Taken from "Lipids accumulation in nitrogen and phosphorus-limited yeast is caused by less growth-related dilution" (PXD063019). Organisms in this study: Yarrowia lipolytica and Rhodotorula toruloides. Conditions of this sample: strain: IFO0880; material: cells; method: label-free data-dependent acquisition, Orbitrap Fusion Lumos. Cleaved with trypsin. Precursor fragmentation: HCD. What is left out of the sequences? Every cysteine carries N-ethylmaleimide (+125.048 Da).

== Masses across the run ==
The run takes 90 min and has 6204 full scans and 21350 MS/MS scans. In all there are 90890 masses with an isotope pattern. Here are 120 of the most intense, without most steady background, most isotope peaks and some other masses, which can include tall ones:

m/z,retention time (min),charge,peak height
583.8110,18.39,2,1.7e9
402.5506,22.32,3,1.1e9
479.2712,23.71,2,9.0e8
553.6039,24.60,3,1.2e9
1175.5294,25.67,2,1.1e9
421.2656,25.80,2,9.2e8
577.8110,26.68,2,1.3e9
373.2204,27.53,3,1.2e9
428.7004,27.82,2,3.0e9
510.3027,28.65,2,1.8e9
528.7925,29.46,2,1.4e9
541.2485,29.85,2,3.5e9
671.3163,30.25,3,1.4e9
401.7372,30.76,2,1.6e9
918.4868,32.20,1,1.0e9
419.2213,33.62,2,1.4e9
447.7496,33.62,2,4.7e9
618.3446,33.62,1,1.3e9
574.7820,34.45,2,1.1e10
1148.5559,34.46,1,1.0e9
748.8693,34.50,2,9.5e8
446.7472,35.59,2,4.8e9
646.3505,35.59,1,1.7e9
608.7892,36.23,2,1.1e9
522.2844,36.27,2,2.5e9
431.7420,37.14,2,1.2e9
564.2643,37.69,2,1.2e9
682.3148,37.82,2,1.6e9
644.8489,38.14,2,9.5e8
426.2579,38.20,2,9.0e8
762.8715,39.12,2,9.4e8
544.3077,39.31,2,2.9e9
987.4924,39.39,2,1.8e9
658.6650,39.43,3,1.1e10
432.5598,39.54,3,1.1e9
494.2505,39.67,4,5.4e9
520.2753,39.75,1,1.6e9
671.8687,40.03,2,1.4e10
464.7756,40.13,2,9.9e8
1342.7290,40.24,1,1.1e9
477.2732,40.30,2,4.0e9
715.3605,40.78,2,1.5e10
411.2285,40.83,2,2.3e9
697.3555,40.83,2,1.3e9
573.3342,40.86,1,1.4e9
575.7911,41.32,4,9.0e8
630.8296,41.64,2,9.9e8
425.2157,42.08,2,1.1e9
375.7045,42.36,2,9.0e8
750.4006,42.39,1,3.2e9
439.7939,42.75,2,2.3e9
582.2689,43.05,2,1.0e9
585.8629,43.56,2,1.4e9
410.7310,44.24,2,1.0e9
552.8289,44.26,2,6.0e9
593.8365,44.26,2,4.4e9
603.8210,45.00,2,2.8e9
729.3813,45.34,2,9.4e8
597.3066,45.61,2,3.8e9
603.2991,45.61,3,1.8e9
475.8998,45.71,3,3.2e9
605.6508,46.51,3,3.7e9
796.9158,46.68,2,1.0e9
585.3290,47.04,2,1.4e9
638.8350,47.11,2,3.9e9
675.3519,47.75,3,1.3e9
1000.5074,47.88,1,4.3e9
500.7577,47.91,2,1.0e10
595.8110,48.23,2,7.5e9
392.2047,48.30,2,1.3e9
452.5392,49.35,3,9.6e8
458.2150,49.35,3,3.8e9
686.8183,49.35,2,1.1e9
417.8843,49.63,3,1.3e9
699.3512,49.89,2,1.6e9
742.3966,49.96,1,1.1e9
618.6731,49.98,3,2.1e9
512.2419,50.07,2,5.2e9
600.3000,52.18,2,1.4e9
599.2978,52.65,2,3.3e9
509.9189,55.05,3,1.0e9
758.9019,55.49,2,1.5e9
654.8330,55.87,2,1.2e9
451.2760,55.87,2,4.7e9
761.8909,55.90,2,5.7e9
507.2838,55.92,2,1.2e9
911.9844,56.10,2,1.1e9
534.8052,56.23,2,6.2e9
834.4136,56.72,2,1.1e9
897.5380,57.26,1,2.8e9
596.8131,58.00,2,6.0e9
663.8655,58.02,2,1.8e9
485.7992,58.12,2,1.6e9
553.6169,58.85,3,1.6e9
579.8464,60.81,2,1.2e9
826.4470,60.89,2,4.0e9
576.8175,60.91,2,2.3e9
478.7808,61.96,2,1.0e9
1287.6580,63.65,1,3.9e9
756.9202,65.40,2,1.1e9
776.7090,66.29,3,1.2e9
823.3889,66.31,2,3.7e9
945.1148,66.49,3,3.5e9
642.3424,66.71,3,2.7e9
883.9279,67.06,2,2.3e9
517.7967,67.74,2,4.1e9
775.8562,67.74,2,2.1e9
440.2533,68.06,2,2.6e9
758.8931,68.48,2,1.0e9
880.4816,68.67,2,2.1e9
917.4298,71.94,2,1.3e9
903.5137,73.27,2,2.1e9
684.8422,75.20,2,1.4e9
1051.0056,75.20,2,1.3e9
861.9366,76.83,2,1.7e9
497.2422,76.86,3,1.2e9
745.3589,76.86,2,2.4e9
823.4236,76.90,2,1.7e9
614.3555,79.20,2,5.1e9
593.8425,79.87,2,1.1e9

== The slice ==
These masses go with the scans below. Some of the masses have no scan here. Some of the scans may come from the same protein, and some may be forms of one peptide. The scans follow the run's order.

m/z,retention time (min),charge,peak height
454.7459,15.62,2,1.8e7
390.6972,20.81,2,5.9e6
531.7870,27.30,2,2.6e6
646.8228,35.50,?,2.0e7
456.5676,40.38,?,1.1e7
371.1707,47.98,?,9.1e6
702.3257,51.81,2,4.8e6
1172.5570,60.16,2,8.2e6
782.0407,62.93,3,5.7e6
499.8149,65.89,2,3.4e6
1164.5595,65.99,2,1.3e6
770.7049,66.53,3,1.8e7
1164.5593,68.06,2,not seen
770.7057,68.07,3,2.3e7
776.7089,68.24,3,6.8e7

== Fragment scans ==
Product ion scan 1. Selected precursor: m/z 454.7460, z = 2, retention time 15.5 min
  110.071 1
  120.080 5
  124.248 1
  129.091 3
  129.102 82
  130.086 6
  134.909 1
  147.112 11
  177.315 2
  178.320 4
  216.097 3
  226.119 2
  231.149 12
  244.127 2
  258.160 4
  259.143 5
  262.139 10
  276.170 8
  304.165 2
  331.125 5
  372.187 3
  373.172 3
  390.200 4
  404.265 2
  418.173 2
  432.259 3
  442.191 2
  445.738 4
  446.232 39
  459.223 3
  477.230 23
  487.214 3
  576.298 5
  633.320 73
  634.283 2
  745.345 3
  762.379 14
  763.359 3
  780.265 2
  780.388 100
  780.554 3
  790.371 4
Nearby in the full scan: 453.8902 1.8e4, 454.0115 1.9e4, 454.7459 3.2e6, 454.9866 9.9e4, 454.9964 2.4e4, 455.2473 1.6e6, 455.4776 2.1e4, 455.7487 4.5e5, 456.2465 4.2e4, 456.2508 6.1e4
Peak annotations: 120.080 = immonium F, 129.102 = y1-H2O, 130.086 = y1-NH3, 147.112 = y1, 216.097 = internal-SQ, 244.127 = y2-H2O, 258.160 = b2-H2O, 259.143 = b2-NH3, 262.139 = y2, 276.170 = b2, 304.165 = internal-FGV, 331.125 = internal-SQD, 372.187 = y3-H2O, 373.172 = y3-NH3, 390.200 = y3, 404.265 = a4, 432.259 = b4, 445.738 = parent-H2O++, 446.232 = parent-NH3++, 459.223 = y4-H2O, 477.230 = y4, 576.298 = y5, 633.320 = y6, 745.345 = b7-NH3, 762.379 = b7, 763.359 = y7-NH3, 780.388 = y7
Match: KFGVSQDK
Estimated confidence: almost certain
Also possible: none
From: Elongation factor 2 (AAT19DRAFT_14093, A0A2T0AAN7)

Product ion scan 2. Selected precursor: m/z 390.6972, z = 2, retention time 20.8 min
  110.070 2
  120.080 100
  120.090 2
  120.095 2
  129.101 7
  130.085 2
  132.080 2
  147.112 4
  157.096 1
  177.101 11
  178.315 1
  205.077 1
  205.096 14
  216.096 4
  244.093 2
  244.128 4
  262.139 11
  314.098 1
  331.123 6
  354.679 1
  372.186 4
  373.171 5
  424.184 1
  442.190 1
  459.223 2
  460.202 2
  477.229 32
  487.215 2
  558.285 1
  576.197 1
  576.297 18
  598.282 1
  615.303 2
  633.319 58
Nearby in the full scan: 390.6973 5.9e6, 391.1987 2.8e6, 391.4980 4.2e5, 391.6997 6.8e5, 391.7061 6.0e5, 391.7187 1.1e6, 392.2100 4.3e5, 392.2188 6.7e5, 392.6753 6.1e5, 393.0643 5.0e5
Relative to scan 1, this peptide measures about 128.10 Da lighter. Recurring here: scan 1's y1, y2, y4, y5 and y6.
Peak annotations: 120.080 = immonium F, 129.101 = y1-H2O, 130.085 = y1-NH3, 147.112 = y1, 157.096 = internal-GV, 177.101 = a2, 205.096 = b2, 216.096 = internal-SQ, 244.093 = internal-QD, 244.128 = y2-H2O, 262.139 = y2, 331.123 = internal-SQD, 372.186 = y3-H2O, 373.171 = y3-NH3, 459.223 = y4-H2O, 460.202 = y4-NH3, 477.229 = y4, 558.285 = y5-H2O, 576.297 = y5, 615.303 = y6-H2O, 633.319 = y6
Match: FGVSQDK
Estimated confidence: almost certain
Also possible: none
From: Elongation factor 2 (AAT19DRAFT_14093, A0A2T0AAN7)

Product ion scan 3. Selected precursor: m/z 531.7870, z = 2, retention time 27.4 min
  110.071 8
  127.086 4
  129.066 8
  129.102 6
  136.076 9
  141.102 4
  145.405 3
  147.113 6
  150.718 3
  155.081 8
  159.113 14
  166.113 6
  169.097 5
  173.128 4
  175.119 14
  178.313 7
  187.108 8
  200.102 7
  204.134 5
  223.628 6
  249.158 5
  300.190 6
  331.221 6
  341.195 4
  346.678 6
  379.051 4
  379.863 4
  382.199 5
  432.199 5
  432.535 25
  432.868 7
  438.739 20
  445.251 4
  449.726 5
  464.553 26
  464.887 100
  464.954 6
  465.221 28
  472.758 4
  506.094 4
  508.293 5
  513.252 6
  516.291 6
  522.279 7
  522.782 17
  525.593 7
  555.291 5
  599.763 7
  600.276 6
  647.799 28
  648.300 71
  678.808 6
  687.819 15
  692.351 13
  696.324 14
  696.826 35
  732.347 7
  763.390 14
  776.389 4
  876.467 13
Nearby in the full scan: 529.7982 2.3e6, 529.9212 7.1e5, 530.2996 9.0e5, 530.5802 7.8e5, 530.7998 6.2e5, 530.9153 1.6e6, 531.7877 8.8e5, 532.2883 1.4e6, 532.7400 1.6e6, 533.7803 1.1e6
Peak annotations: 110.071 = immonium H, 129.102 = y1-H2O, 147.113 = y1, 159.113 = a2, 169.097 = b2-H2O, 187.108 = b2, 204.134 = y2, 300.190 = b3, 341.195 = y3, 346.678 = y6++, 382.199 = y7++, 438.739 = y8++, 449.726 = b9-H2O++, 508.293 = b5, 522.782 = parent-H2O++, 555.291 = y5, 692.351 = y6, 763.390 = y7, 876.467 = y8
Match: SVIAHVDHGK
Estimated confidence: almost certain
Also possible: none
From: Elongation factor 2 (AAT19DRAFT_14093, A0A2T0AAN7)

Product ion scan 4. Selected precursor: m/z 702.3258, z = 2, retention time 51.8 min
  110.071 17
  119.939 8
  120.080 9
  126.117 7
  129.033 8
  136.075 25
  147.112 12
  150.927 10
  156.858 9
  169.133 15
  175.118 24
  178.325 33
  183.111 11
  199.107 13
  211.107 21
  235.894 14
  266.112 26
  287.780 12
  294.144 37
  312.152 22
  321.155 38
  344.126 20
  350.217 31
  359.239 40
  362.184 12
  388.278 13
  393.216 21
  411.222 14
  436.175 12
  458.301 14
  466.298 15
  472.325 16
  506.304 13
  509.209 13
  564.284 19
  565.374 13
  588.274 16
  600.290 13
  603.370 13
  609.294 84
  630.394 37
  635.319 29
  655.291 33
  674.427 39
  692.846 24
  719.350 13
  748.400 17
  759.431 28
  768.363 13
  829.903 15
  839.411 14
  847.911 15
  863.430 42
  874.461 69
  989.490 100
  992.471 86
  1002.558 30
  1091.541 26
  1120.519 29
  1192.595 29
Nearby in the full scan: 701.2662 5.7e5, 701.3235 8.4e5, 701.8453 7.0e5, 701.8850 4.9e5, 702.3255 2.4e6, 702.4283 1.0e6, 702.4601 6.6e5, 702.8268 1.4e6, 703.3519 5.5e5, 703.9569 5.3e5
Peak annotations: 175.118 = y1, 266.112 = b3-H2O, 344.126 = internal-PMD, 359.239 = y3, 472.325 = y4, 600.290 = y11-H2O++, 609.294 = y11++, 630.394 = y6, 759.431 = y7, 874.461 = y8, 989.490 = y9, 1120.519 = y10
Match: EGPMDDESAIAIR
Estimated confidence: almost certain
Also possible: none
From: Elongation factor 2 (AAT19DRAFT_14093, A0A2T0AAN7)

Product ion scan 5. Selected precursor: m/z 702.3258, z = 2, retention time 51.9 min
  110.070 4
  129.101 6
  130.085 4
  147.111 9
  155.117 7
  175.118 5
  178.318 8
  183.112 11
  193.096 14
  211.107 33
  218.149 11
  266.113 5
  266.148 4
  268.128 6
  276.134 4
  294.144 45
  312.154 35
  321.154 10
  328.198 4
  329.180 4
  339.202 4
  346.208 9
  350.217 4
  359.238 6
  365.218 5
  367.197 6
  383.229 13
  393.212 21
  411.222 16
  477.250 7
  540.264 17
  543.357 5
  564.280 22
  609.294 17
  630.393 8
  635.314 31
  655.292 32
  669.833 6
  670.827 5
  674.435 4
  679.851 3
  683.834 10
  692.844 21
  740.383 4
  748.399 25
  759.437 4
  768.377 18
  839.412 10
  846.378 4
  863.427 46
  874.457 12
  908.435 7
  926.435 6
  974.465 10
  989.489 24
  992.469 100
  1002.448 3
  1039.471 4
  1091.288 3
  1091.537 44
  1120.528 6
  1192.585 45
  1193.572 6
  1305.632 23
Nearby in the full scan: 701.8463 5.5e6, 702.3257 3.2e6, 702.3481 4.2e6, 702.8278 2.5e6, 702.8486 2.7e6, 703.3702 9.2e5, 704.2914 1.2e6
The same precursor as scan 4 and at about the same time. Shared peaks include that scan's y1, y3, y6, y7, y8, y9, y10 and y11++.
Peak annotations: 175.118 = y1, 266.113 = b3-H2O, 359.238 = y3, 543.357 = y5, 609.294 = y11++, 630.393 = y6, 759.437 = y7, 874.457 = y8, 989.489 = y9, 1120.528 = y10
Match: EGPMDDESAIAIR
Estimated confidence: highly likely
Also possible: none
From: Elongation factor 2 (AAT19DRAFT_14093, A0A2T0AAN7)

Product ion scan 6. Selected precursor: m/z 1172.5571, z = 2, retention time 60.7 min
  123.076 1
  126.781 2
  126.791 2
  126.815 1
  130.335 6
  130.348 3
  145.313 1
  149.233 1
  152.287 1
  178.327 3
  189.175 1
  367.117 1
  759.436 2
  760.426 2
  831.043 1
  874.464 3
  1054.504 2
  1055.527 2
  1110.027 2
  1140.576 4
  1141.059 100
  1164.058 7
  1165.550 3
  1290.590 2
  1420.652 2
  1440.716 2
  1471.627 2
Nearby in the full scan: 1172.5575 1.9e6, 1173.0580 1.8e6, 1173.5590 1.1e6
Peak annotations: 759.436 = y7, 874.464 = y8, 1054.504 = b8, 1164.058 = parent-NH3++, 1290.590 = y12
Match: YRVETLYEGPM[+15.9949]DDESAIAIR
Estimated confidence: about even
Also possible: none
From: Elongation factor 2 (AAT19DRAFT_14093, A0A2T0AAN7), if the peptide is right

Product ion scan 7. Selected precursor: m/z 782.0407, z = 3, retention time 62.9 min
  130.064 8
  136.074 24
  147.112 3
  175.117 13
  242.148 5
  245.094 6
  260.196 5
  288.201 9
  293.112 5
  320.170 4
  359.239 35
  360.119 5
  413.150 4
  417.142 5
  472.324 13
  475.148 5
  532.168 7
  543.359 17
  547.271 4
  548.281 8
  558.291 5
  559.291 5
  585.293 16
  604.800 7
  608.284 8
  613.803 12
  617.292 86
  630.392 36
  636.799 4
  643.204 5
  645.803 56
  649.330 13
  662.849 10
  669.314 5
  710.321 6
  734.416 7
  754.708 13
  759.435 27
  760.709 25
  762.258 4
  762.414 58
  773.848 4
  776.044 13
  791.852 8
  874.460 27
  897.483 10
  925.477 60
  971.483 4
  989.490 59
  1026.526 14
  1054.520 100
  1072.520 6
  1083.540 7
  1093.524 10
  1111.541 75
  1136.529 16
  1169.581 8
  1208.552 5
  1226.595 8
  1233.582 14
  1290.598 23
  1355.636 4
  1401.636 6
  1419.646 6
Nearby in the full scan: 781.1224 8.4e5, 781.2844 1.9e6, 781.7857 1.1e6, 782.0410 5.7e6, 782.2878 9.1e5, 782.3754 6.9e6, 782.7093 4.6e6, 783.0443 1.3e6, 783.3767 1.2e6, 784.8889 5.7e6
Compared with scan 4, the neutral mass is about 940.46 Da heavier. Shared peaks include that scan's y1, y3, y4, y6, y7, y8 and y9.
Peak annotations: 136.074 = immonium Y, 175.117 = y1, 245.094 = internal-PM[+15.9949], 288.201 = y2, 293.112 = internal-YE, 320.170 = b2, 359.239 = y3, 417.142 = internal-GPM[+15.9949]D, 472.324 = y4, 475.148 = internal-PM[+15.9949]DD, 543.359 = y5, 547.271 = b9-H2O++, 548.281 = b4, 585.293 = y11-CH4SO++, 604.800 = b10++, 608.284 = y11-H2O++, 613.803 = y12-CH4SO++, 617.292 = y11++, 630.392 = y6, 636.799 = y12-H2O++, 645.803 = y12++, 649.330 = b5, 669.314 = b11-H2O++, 710.321 = y13++, 734.416 = a6, 759.435 = y7, 760.709 = parent-CH4SO+++, 762.414 = b6, 776.044 = parent-H2O+++, 791.852 = y14++, 874.460 = y8, 897.483 = a7, 925.477 = b7, 971.483 = y9-H2O, 989.490 = y9, 1026.526 = a8, 1054.520 = b8, 1072.520 = y10-CH4SO, 1083.540 = a9, 1093.524 = b9-H2O, 1111.541 = b9, 1136.529 = y10, 1169.581 = y11-CH4SO, 1226.595 = y12-CH4SO, 1233.582 = y11, 1290.598 = y12, 1355.636 = b11, 1401.636 = y13-H2O, 1419.646 = y13
Match: YRVETLYEGPM[+15.9949]DDESAIAIR
Estimated confidence: almost certain
Also possible: none
From: Elongation factor 2 (AAT19DRAFT_14093, A0A2T0AAN7)

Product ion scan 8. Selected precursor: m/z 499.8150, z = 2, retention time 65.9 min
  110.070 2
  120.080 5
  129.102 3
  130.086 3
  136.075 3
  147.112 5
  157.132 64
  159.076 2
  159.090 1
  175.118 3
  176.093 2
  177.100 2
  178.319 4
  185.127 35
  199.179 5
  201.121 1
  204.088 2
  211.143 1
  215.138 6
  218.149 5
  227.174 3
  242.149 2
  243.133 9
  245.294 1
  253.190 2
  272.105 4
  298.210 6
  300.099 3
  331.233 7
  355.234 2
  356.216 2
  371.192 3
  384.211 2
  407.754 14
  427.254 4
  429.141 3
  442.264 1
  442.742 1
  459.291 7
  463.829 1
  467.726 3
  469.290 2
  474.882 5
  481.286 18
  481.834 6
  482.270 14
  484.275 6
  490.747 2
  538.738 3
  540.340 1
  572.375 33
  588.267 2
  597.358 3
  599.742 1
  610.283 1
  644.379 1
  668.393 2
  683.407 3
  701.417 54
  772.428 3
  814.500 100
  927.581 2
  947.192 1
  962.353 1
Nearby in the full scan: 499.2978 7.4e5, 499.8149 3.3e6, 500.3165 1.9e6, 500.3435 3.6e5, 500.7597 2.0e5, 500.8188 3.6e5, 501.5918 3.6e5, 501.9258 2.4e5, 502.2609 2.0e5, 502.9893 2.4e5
Peak annotations: 129.102 = y1-H2O, 130.086 = y1-NH3, 147.112 = y1, 157.132 = a2, 185.127 = b2, 199.179 = internal-LL-CO, 201.121 = y2-NH3, 215.138 = internal-LE-CO, 218.149 = y2, 227.174 = internal-LL, 242.149 = internal-LQ, 243.133 = internal-LE, 298.210 = b3, 331.233 = y3, 355.234 = internal-LQI, 356.216 = internal-LLE, 371.192 = internal-ELQ, 407.754 = y7++, 427.254 = b4, 442.264 = y4-NH3, 459.291 = y4, 484.275 = internal-LELQ, 540.340 = b5, 572.375 = y5, 668.393 = b6, 683.407 = y6-H2O, 701.417 = y6, 814.500 = y7, 927.581 = y8
Match: ALLELQIAK
Estimated confidence: almost certain
Also possible: none
From: Elongation factor 2 (AAT19DRAFT_14093, A0A2T0AAN7)

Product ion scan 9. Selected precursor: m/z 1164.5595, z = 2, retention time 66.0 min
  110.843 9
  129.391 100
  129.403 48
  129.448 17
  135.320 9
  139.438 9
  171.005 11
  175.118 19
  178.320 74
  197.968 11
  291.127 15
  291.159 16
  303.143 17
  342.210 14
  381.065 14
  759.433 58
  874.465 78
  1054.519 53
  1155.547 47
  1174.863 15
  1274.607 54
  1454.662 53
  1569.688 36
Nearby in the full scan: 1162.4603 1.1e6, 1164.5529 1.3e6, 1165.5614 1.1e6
Compared with scan 7, this peptide measures about 16.00 Da lighter. Shared peaks include that scan's b8, y1, y7 and y8. Shifted by that mass: that scan's y12 to 1274.607.
Peak annotations: 175.118 = y1, 303.143 = b2-NH3, 342.210 = y3-NH3, 759.433 = y7, 874.465 = y8, 1054.519 = b8, 1155.547 = parent-H2O++, 1274.607 = y12, 1454.662 = b12, 1569.688 = b13
Match: YRVETLYEGPMDDESAIAIR
Estimated confidence: about even
Also possible: none
From: Elongation factor 2 (AAT19DRAFT_14093, A0A2T0AAN7), if the peptide is right

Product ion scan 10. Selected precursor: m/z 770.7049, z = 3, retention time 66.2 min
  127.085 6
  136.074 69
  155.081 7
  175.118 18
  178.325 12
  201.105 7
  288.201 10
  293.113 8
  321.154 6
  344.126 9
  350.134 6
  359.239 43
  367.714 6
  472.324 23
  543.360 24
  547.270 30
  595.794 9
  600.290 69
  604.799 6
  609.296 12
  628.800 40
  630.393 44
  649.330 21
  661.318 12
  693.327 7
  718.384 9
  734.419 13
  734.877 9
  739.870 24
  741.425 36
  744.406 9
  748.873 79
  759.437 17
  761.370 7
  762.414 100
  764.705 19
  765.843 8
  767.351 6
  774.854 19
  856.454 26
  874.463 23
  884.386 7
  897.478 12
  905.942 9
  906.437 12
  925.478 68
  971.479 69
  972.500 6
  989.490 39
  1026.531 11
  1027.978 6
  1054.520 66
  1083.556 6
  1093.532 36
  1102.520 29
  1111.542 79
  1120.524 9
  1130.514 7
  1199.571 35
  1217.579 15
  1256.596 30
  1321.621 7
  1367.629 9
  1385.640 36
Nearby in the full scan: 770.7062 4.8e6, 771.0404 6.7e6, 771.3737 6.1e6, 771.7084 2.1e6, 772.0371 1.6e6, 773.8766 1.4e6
Compared with scan 7, this peptide measures about 34.01 Da lighter. Recurring here: scan 7's y1, y2, y3, y4, y5, y6, y7 and y8. Shifted by that mass, divided by the ion's charge: that scan's y10 to 1102.520, y11 to 1199.571, y11++ to 600.290, y12 to 1256.596, y12++ to 628.800.
Peak annotations: 127.085 = internal-GP-CO, 136.074 = immonium Y, 155.081 = internal-GP, 175.118 = y1, 288.201 = y2, 293.113 = internal-YE, 350.134 = internal-YEG, 359.239 = y3, 472.324 = y4, 543.360 = y5, 547.270 = b9-H2O++, 595.794 = b10-H2O++, 600.290 = y11++, 604.799 = b10++, 628.800 = y12++, 630.393 = y6, 649.330 = b5, 661.318 = b11-H2O++, 693.327 = y13++, 734.419 = a6, 741.425 = y7-H2O, 744.406 = b6-H2O, 759.437 = y7, 762.414 = b6, 764.705 = parent-H2O+++, 765.843 = y14-H2O++, 774.854 = y14++, 856.454 = y8-H2O, 874.463 = y8, 884.386 = b15++, 897.478 = a7, 925.478 = b7, 971.479 = y9, 1026.531 = a8, 1054.520 = b8, 1093.532 = b9-H2O, 1102.520 = y10, 1111.542 = b9, 1199.571 = y11, 1256.596 = y12, 1321.621 = b11-H2O, 1367.629 = y13-H2O, 1385.640 = y13
Match: YRVETLYEGPMD[-18.0106]DESAIAIR
Estimated confidence: about even
Also possible: YRVETLYEGPMDD[-18.0106]ESAIAIR [less likely]
Localization is not certain.
From: Elongation factor 2 (AAT19DRAFT_14093, A0A2T0AAN7), if the peptide is right

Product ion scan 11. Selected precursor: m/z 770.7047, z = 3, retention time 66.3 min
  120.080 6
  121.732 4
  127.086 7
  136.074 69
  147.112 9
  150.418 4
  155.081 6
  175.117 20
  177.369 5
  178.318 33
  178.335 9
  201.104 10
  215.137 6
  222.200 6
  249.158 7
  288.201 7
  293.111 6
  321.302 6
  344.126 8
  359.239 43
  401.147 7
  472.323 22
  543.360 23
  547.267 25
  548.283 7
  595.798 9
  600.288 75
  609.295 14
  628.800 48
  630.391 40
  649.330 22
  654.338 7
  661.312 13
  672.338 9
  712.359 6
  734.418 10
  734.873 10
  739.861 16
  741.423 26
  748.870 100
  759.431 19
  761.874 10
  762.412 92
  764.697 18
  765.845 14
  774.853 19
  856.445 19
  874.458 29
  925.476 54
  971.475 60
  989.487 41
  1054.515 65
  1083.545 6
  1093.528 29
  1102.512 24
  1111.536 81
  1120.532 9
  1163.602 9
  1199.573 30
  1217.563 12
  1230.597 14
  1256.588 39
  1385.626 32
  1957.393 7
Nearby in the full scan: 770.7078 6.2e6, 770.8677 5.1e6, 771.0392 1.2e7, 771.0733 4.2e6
Peak annotations: nothing assigned
Match: unidentified

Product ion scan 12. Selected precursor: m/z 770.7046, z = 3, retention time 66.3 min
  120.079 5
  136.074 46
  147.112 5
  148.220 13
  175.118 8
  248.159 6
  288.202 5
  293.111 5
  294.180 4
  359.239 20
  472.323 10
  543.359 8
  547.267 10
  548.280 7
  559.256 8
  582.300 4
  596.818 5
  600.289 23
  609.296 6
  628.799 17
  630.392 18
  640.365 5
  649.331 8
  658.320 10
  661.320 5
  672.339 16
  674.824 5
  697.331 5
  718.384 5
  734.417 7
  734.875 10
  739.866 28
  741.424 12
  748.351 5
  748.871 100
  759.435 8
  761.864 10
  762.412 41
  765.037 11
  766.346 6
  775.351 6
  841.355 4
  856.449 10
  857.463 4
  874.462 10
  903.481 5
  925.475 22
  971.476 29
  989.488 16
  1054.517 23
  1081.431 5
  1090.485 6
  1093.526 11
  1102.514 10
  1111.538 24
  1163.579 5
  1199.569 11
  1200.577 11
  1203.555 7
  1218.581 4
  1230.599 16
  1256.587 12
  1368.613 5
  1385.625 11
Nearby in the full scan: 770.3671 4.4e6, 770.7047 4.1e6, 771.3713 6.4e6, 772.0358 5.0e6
Peak annotations: nothing assigned
Match: none found

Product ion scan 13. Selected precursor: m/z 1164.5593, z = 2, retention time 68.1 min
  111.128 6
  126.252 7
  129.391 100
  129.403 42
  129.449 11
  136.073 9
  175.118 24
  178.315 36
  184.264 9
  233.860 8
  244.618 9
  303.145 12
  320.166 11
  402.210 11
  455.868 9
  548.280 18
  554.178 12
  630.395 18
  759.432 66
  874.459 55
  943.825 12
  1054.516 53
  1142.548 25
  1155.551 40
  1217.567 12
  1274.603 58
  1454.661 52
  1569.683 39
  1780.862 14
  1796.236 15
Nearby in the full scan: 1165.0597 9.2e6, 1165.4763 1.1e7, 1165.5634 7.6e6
Relative to scan 7, the neutral mass is about 16.00 Da lighter. The peaks in common include scan 7's b2, b4, b8, y1, y6, y7 and y8. Shifted by that mass: that scan's y11 to 1217.567, y12 to 1274.603.
Peak annotations: 136.073 = immonium Y, 175.118 = y1, 303.145 = b2-NH3, 320.166 = b2, 402.210 = b3-NH3, 548.280 = b4, 630.395 = y6, 759.432 = y7, 874.459 = y8, 1054.516 = b8, 1155.551 = parent-H2O++, 1217.567 = y11, 1274.603 = y12, 1454.661 = b12, 1569.683 = b13, 1780.862 = y16
Match: YRVETLYEGPMDDESAIAIR
Estimated confidence: highly likely
Also possible: none
From: Elongation factor 2 (AAT19DRAFT_14093, A0A2T0AAN7)

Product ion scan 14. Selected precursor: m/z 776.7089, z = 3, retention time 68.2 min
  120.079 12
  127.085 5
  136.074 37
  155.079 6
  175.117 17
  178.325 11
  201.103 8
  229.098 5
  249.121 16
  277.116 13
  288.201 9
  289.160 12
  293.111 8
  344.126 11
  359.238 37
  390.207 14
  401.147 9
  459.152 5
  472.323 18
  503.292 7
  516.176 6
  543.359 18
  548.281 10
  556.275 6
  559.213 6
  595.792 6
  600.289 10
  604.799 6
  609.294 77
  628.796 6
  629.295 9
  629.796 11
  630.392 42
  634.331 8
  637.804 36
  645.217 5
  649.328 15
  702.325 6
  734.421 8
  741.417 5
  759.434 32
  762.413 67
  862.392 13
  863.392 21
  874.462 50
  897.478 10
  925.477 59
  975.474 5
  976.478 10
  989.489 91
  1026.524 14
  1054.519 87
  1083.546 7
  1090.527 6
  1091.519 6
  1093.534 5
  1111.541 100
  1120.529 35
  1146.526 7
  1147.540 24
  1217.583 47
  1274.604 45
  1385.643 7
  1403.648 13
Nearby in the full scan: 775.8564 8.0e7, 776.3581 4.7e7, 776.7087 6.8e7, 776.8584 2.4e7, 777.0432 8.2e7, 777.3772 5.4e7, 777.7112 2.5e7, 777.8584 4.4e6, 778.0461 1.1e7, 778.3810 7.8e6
Same neutral mass as scan 13, at another charge and at about the same time. Recurring here: that scan's b4, b8, y1, y6, y7, y8, y11 and y12.
Peak annotations: 127.085 = internal-GP-CO, 136.074 = immonium Y, 155.079 = internal-GP, 175.117 = y1, 201.103 = internal-PM-CO, 229.098 = internal-PM, 288.201 = y2, 293.111 = internal-YE, 344.126 = internal-PMD, 359.238 = y3, 401.147 = internal-GPMD, 459.152 = internal-PMDD, 472.323 = y4, 543.359 = y5, 548.281 = b4, 556.275 = b9++, 595.792 = b10-H2O++, 600.289 = y11-H2O++, 604.799 = b10++, 609.294 = y11++, 628.796 = y12-H2O++, 629.295 = y12-NH3++, 629.796 = y12-NH3++ iso1, 630.392 = y6, 637.804 = y12++, 649.328 = b5, 702.325 = y13++, 734.421 = a6, 741.417 = y7-H2O, 759.434 = y7, 762.413 = b6, 874.462 = y8, 897.478 = a7, 925.477 = b7, 989.489 = y9, 1026.524 = a8, 1054.519 = b8, 1083.546 = a9, 1093.534 = b9-H2O, 1111.541 = b9, 1120.529 = y10, 1217.583 = y11, 1274.604 = y12, 1385.643 = y13-H2O, 1403.648 = y13
Match: YRVETLYEGPMDDESAIAIR
Estimated confidence: almost certain
Also possible: none
From: Elongation factor 2 (AAT19DRAFT_14093, A0A2T0AAN7)
Apparently also in the isolation window: FEQGNLCMLTGGR, 2+, precursor 775.86. Ions: 277.116 = b2, 289.160 = y3, 390.207 = y4, 503.292 = y5, 634.331 = y6, 862.392 = y7, 975.474 = y8

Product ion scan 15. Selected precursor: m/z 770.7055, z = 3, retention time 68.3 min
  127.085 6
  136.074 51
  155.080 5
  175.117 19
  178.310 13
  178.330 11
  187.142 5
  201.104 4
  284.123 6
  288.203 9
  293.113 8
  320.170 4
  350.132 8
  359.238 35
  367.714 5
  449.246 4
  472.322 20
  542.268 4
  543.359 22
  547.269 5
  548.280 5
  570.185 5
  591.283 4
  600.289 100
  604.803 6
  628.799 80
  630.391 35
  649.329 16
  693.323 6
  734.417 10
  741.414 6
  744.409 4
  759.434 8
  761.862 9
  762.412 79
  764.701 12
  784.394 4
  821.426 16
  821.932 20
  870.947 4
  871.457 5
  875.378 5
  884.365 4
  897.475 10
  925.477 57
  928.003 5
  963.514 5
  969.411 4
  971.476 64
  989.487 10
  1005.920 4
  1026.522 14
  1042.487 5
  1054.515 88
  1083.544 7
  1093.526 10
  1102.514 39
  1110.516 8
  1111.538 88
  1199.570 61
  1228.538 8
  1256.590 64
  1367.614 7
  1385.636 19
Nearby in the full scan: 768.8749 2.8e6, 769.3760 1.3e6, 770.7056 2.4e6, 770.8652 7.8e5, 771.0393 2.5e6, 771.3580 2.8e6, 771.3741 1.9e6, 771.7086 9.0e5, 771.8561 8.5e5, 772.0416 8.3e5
Peak annotations: 127.085 = internal-GP-CO, 136.074 = immonium Y, 155.080 = internal-GP, 175.117 = y1, 284.123 = internal-EGP, 288.203 = y2, 293.113 = internal-YE, 320.170 = b2, 350.132 = internal-YEG, 359.238 = y3, 472.322 = y4, 543.359 = y5, 547.269 = b9-H2O++, 548.280 = b4, 570.185 = internal-PMD[-18.0106]DE, 591.283 = y11-H2O++, 600.289 = y11++, 604.803 = b10++, 628.799 = y12++, 630.391 = y6, 649.329 = b5, 693.323 = y13++, 734.417 = a6, 744.409 = b6-H2O, 759.434 = y7, 762.412 = b6, 764.701 = parent-H2O+++, 875.378 = b15-H2O++, 897.475 = a7, 925.477 = b7, 971.476 = y9, 1026.522 = a8, 1054.515 = b8, 1083.544 = a9, 1093.526 = b9-H2O, 1102.514 = y10, 1111.538 = b9, 1199.570 = y11, 1256.590 = y12, 1367.614 = y13-H2O, 1385.636 = y13
Match: YRVETLYEGPMD[-18.0106]DESAIAIR
Estimated confidence: about even
Also possible: YRVETLYEGPMDD[-18.0106]ESAIAIR [about even]
Localization is not certain.
From: Elongation factor 2 (AAT19DRAFT_14093, A0A2T0AAN7)

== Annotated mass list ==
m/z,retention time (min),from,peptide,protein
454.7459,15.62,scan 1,KFGVSQDK,Elongation factor 2 (A0A2T0AAN7)
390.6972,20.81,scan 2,FGVSQDK,Elongation factor 2 (A0A2T0AAN7)
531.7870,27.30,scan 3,SVIAHVDHGK,Elongation factor 2 (A0A2T0AAN7)
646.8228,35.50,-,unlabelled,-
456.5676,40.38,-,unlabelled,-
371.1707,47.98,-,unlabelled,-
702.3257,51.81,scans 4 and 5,EGPMDDESAIAIR,Elongation factor 2 (A0A2T0AAN7)
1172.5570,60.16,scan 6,YRVETLYEGPM[+15.9949]DDESAIAIR (uncertain),"Elongation factor 2 (A0A2T0AAN7), if the peptide is right"
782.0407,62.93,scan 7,YRVETLYEGPM[+15.9949]DDESAIAIR,Elongation factor 2 (A0A2T0AAN7)
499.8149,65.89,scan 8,ALLELQIAK,Elongation factor 2 (A0A2T0AAN7)
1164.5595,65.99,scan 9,YRVETLYEGPMDDESAIAIR (uncertain),"Elongation factor 2 (A0A2T0AAN7), if the peptide is right"
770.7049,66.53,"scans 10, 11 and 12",YRVETLYEGPMD[-18.0106]DESAIAIR (uncertain),"Elongation factor 2 (A0A2T0AAN7), if the peptide is right"
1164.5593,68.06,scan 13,YRVETLYEGPMDDESAIAIR,Elongation factor 2 (A0A2T0AAN7)
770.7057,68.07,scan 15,YRVETLYEGPMD[-18.0106]DESAIAIR (site uncertain),Elongation factor 2 (A0A2T0AAN7)
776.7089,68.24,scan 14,YRVETLYEGPMDDESAIAIR,Elongation factor 2 (A0A2T0AAN7)

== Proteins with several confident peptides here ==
- Scans 1, 2, 3, 4, 5, 7, 8, 13, 14 and 15: 6 peptides of Elongation factor 2 (AAT19DRAFT_14093, A0A2T0AAN7). These scans cover residues 67-76, 207-215, 276-283 and 395-414 of its 886 residues. Scans 6, 9 and 10 may belong here too.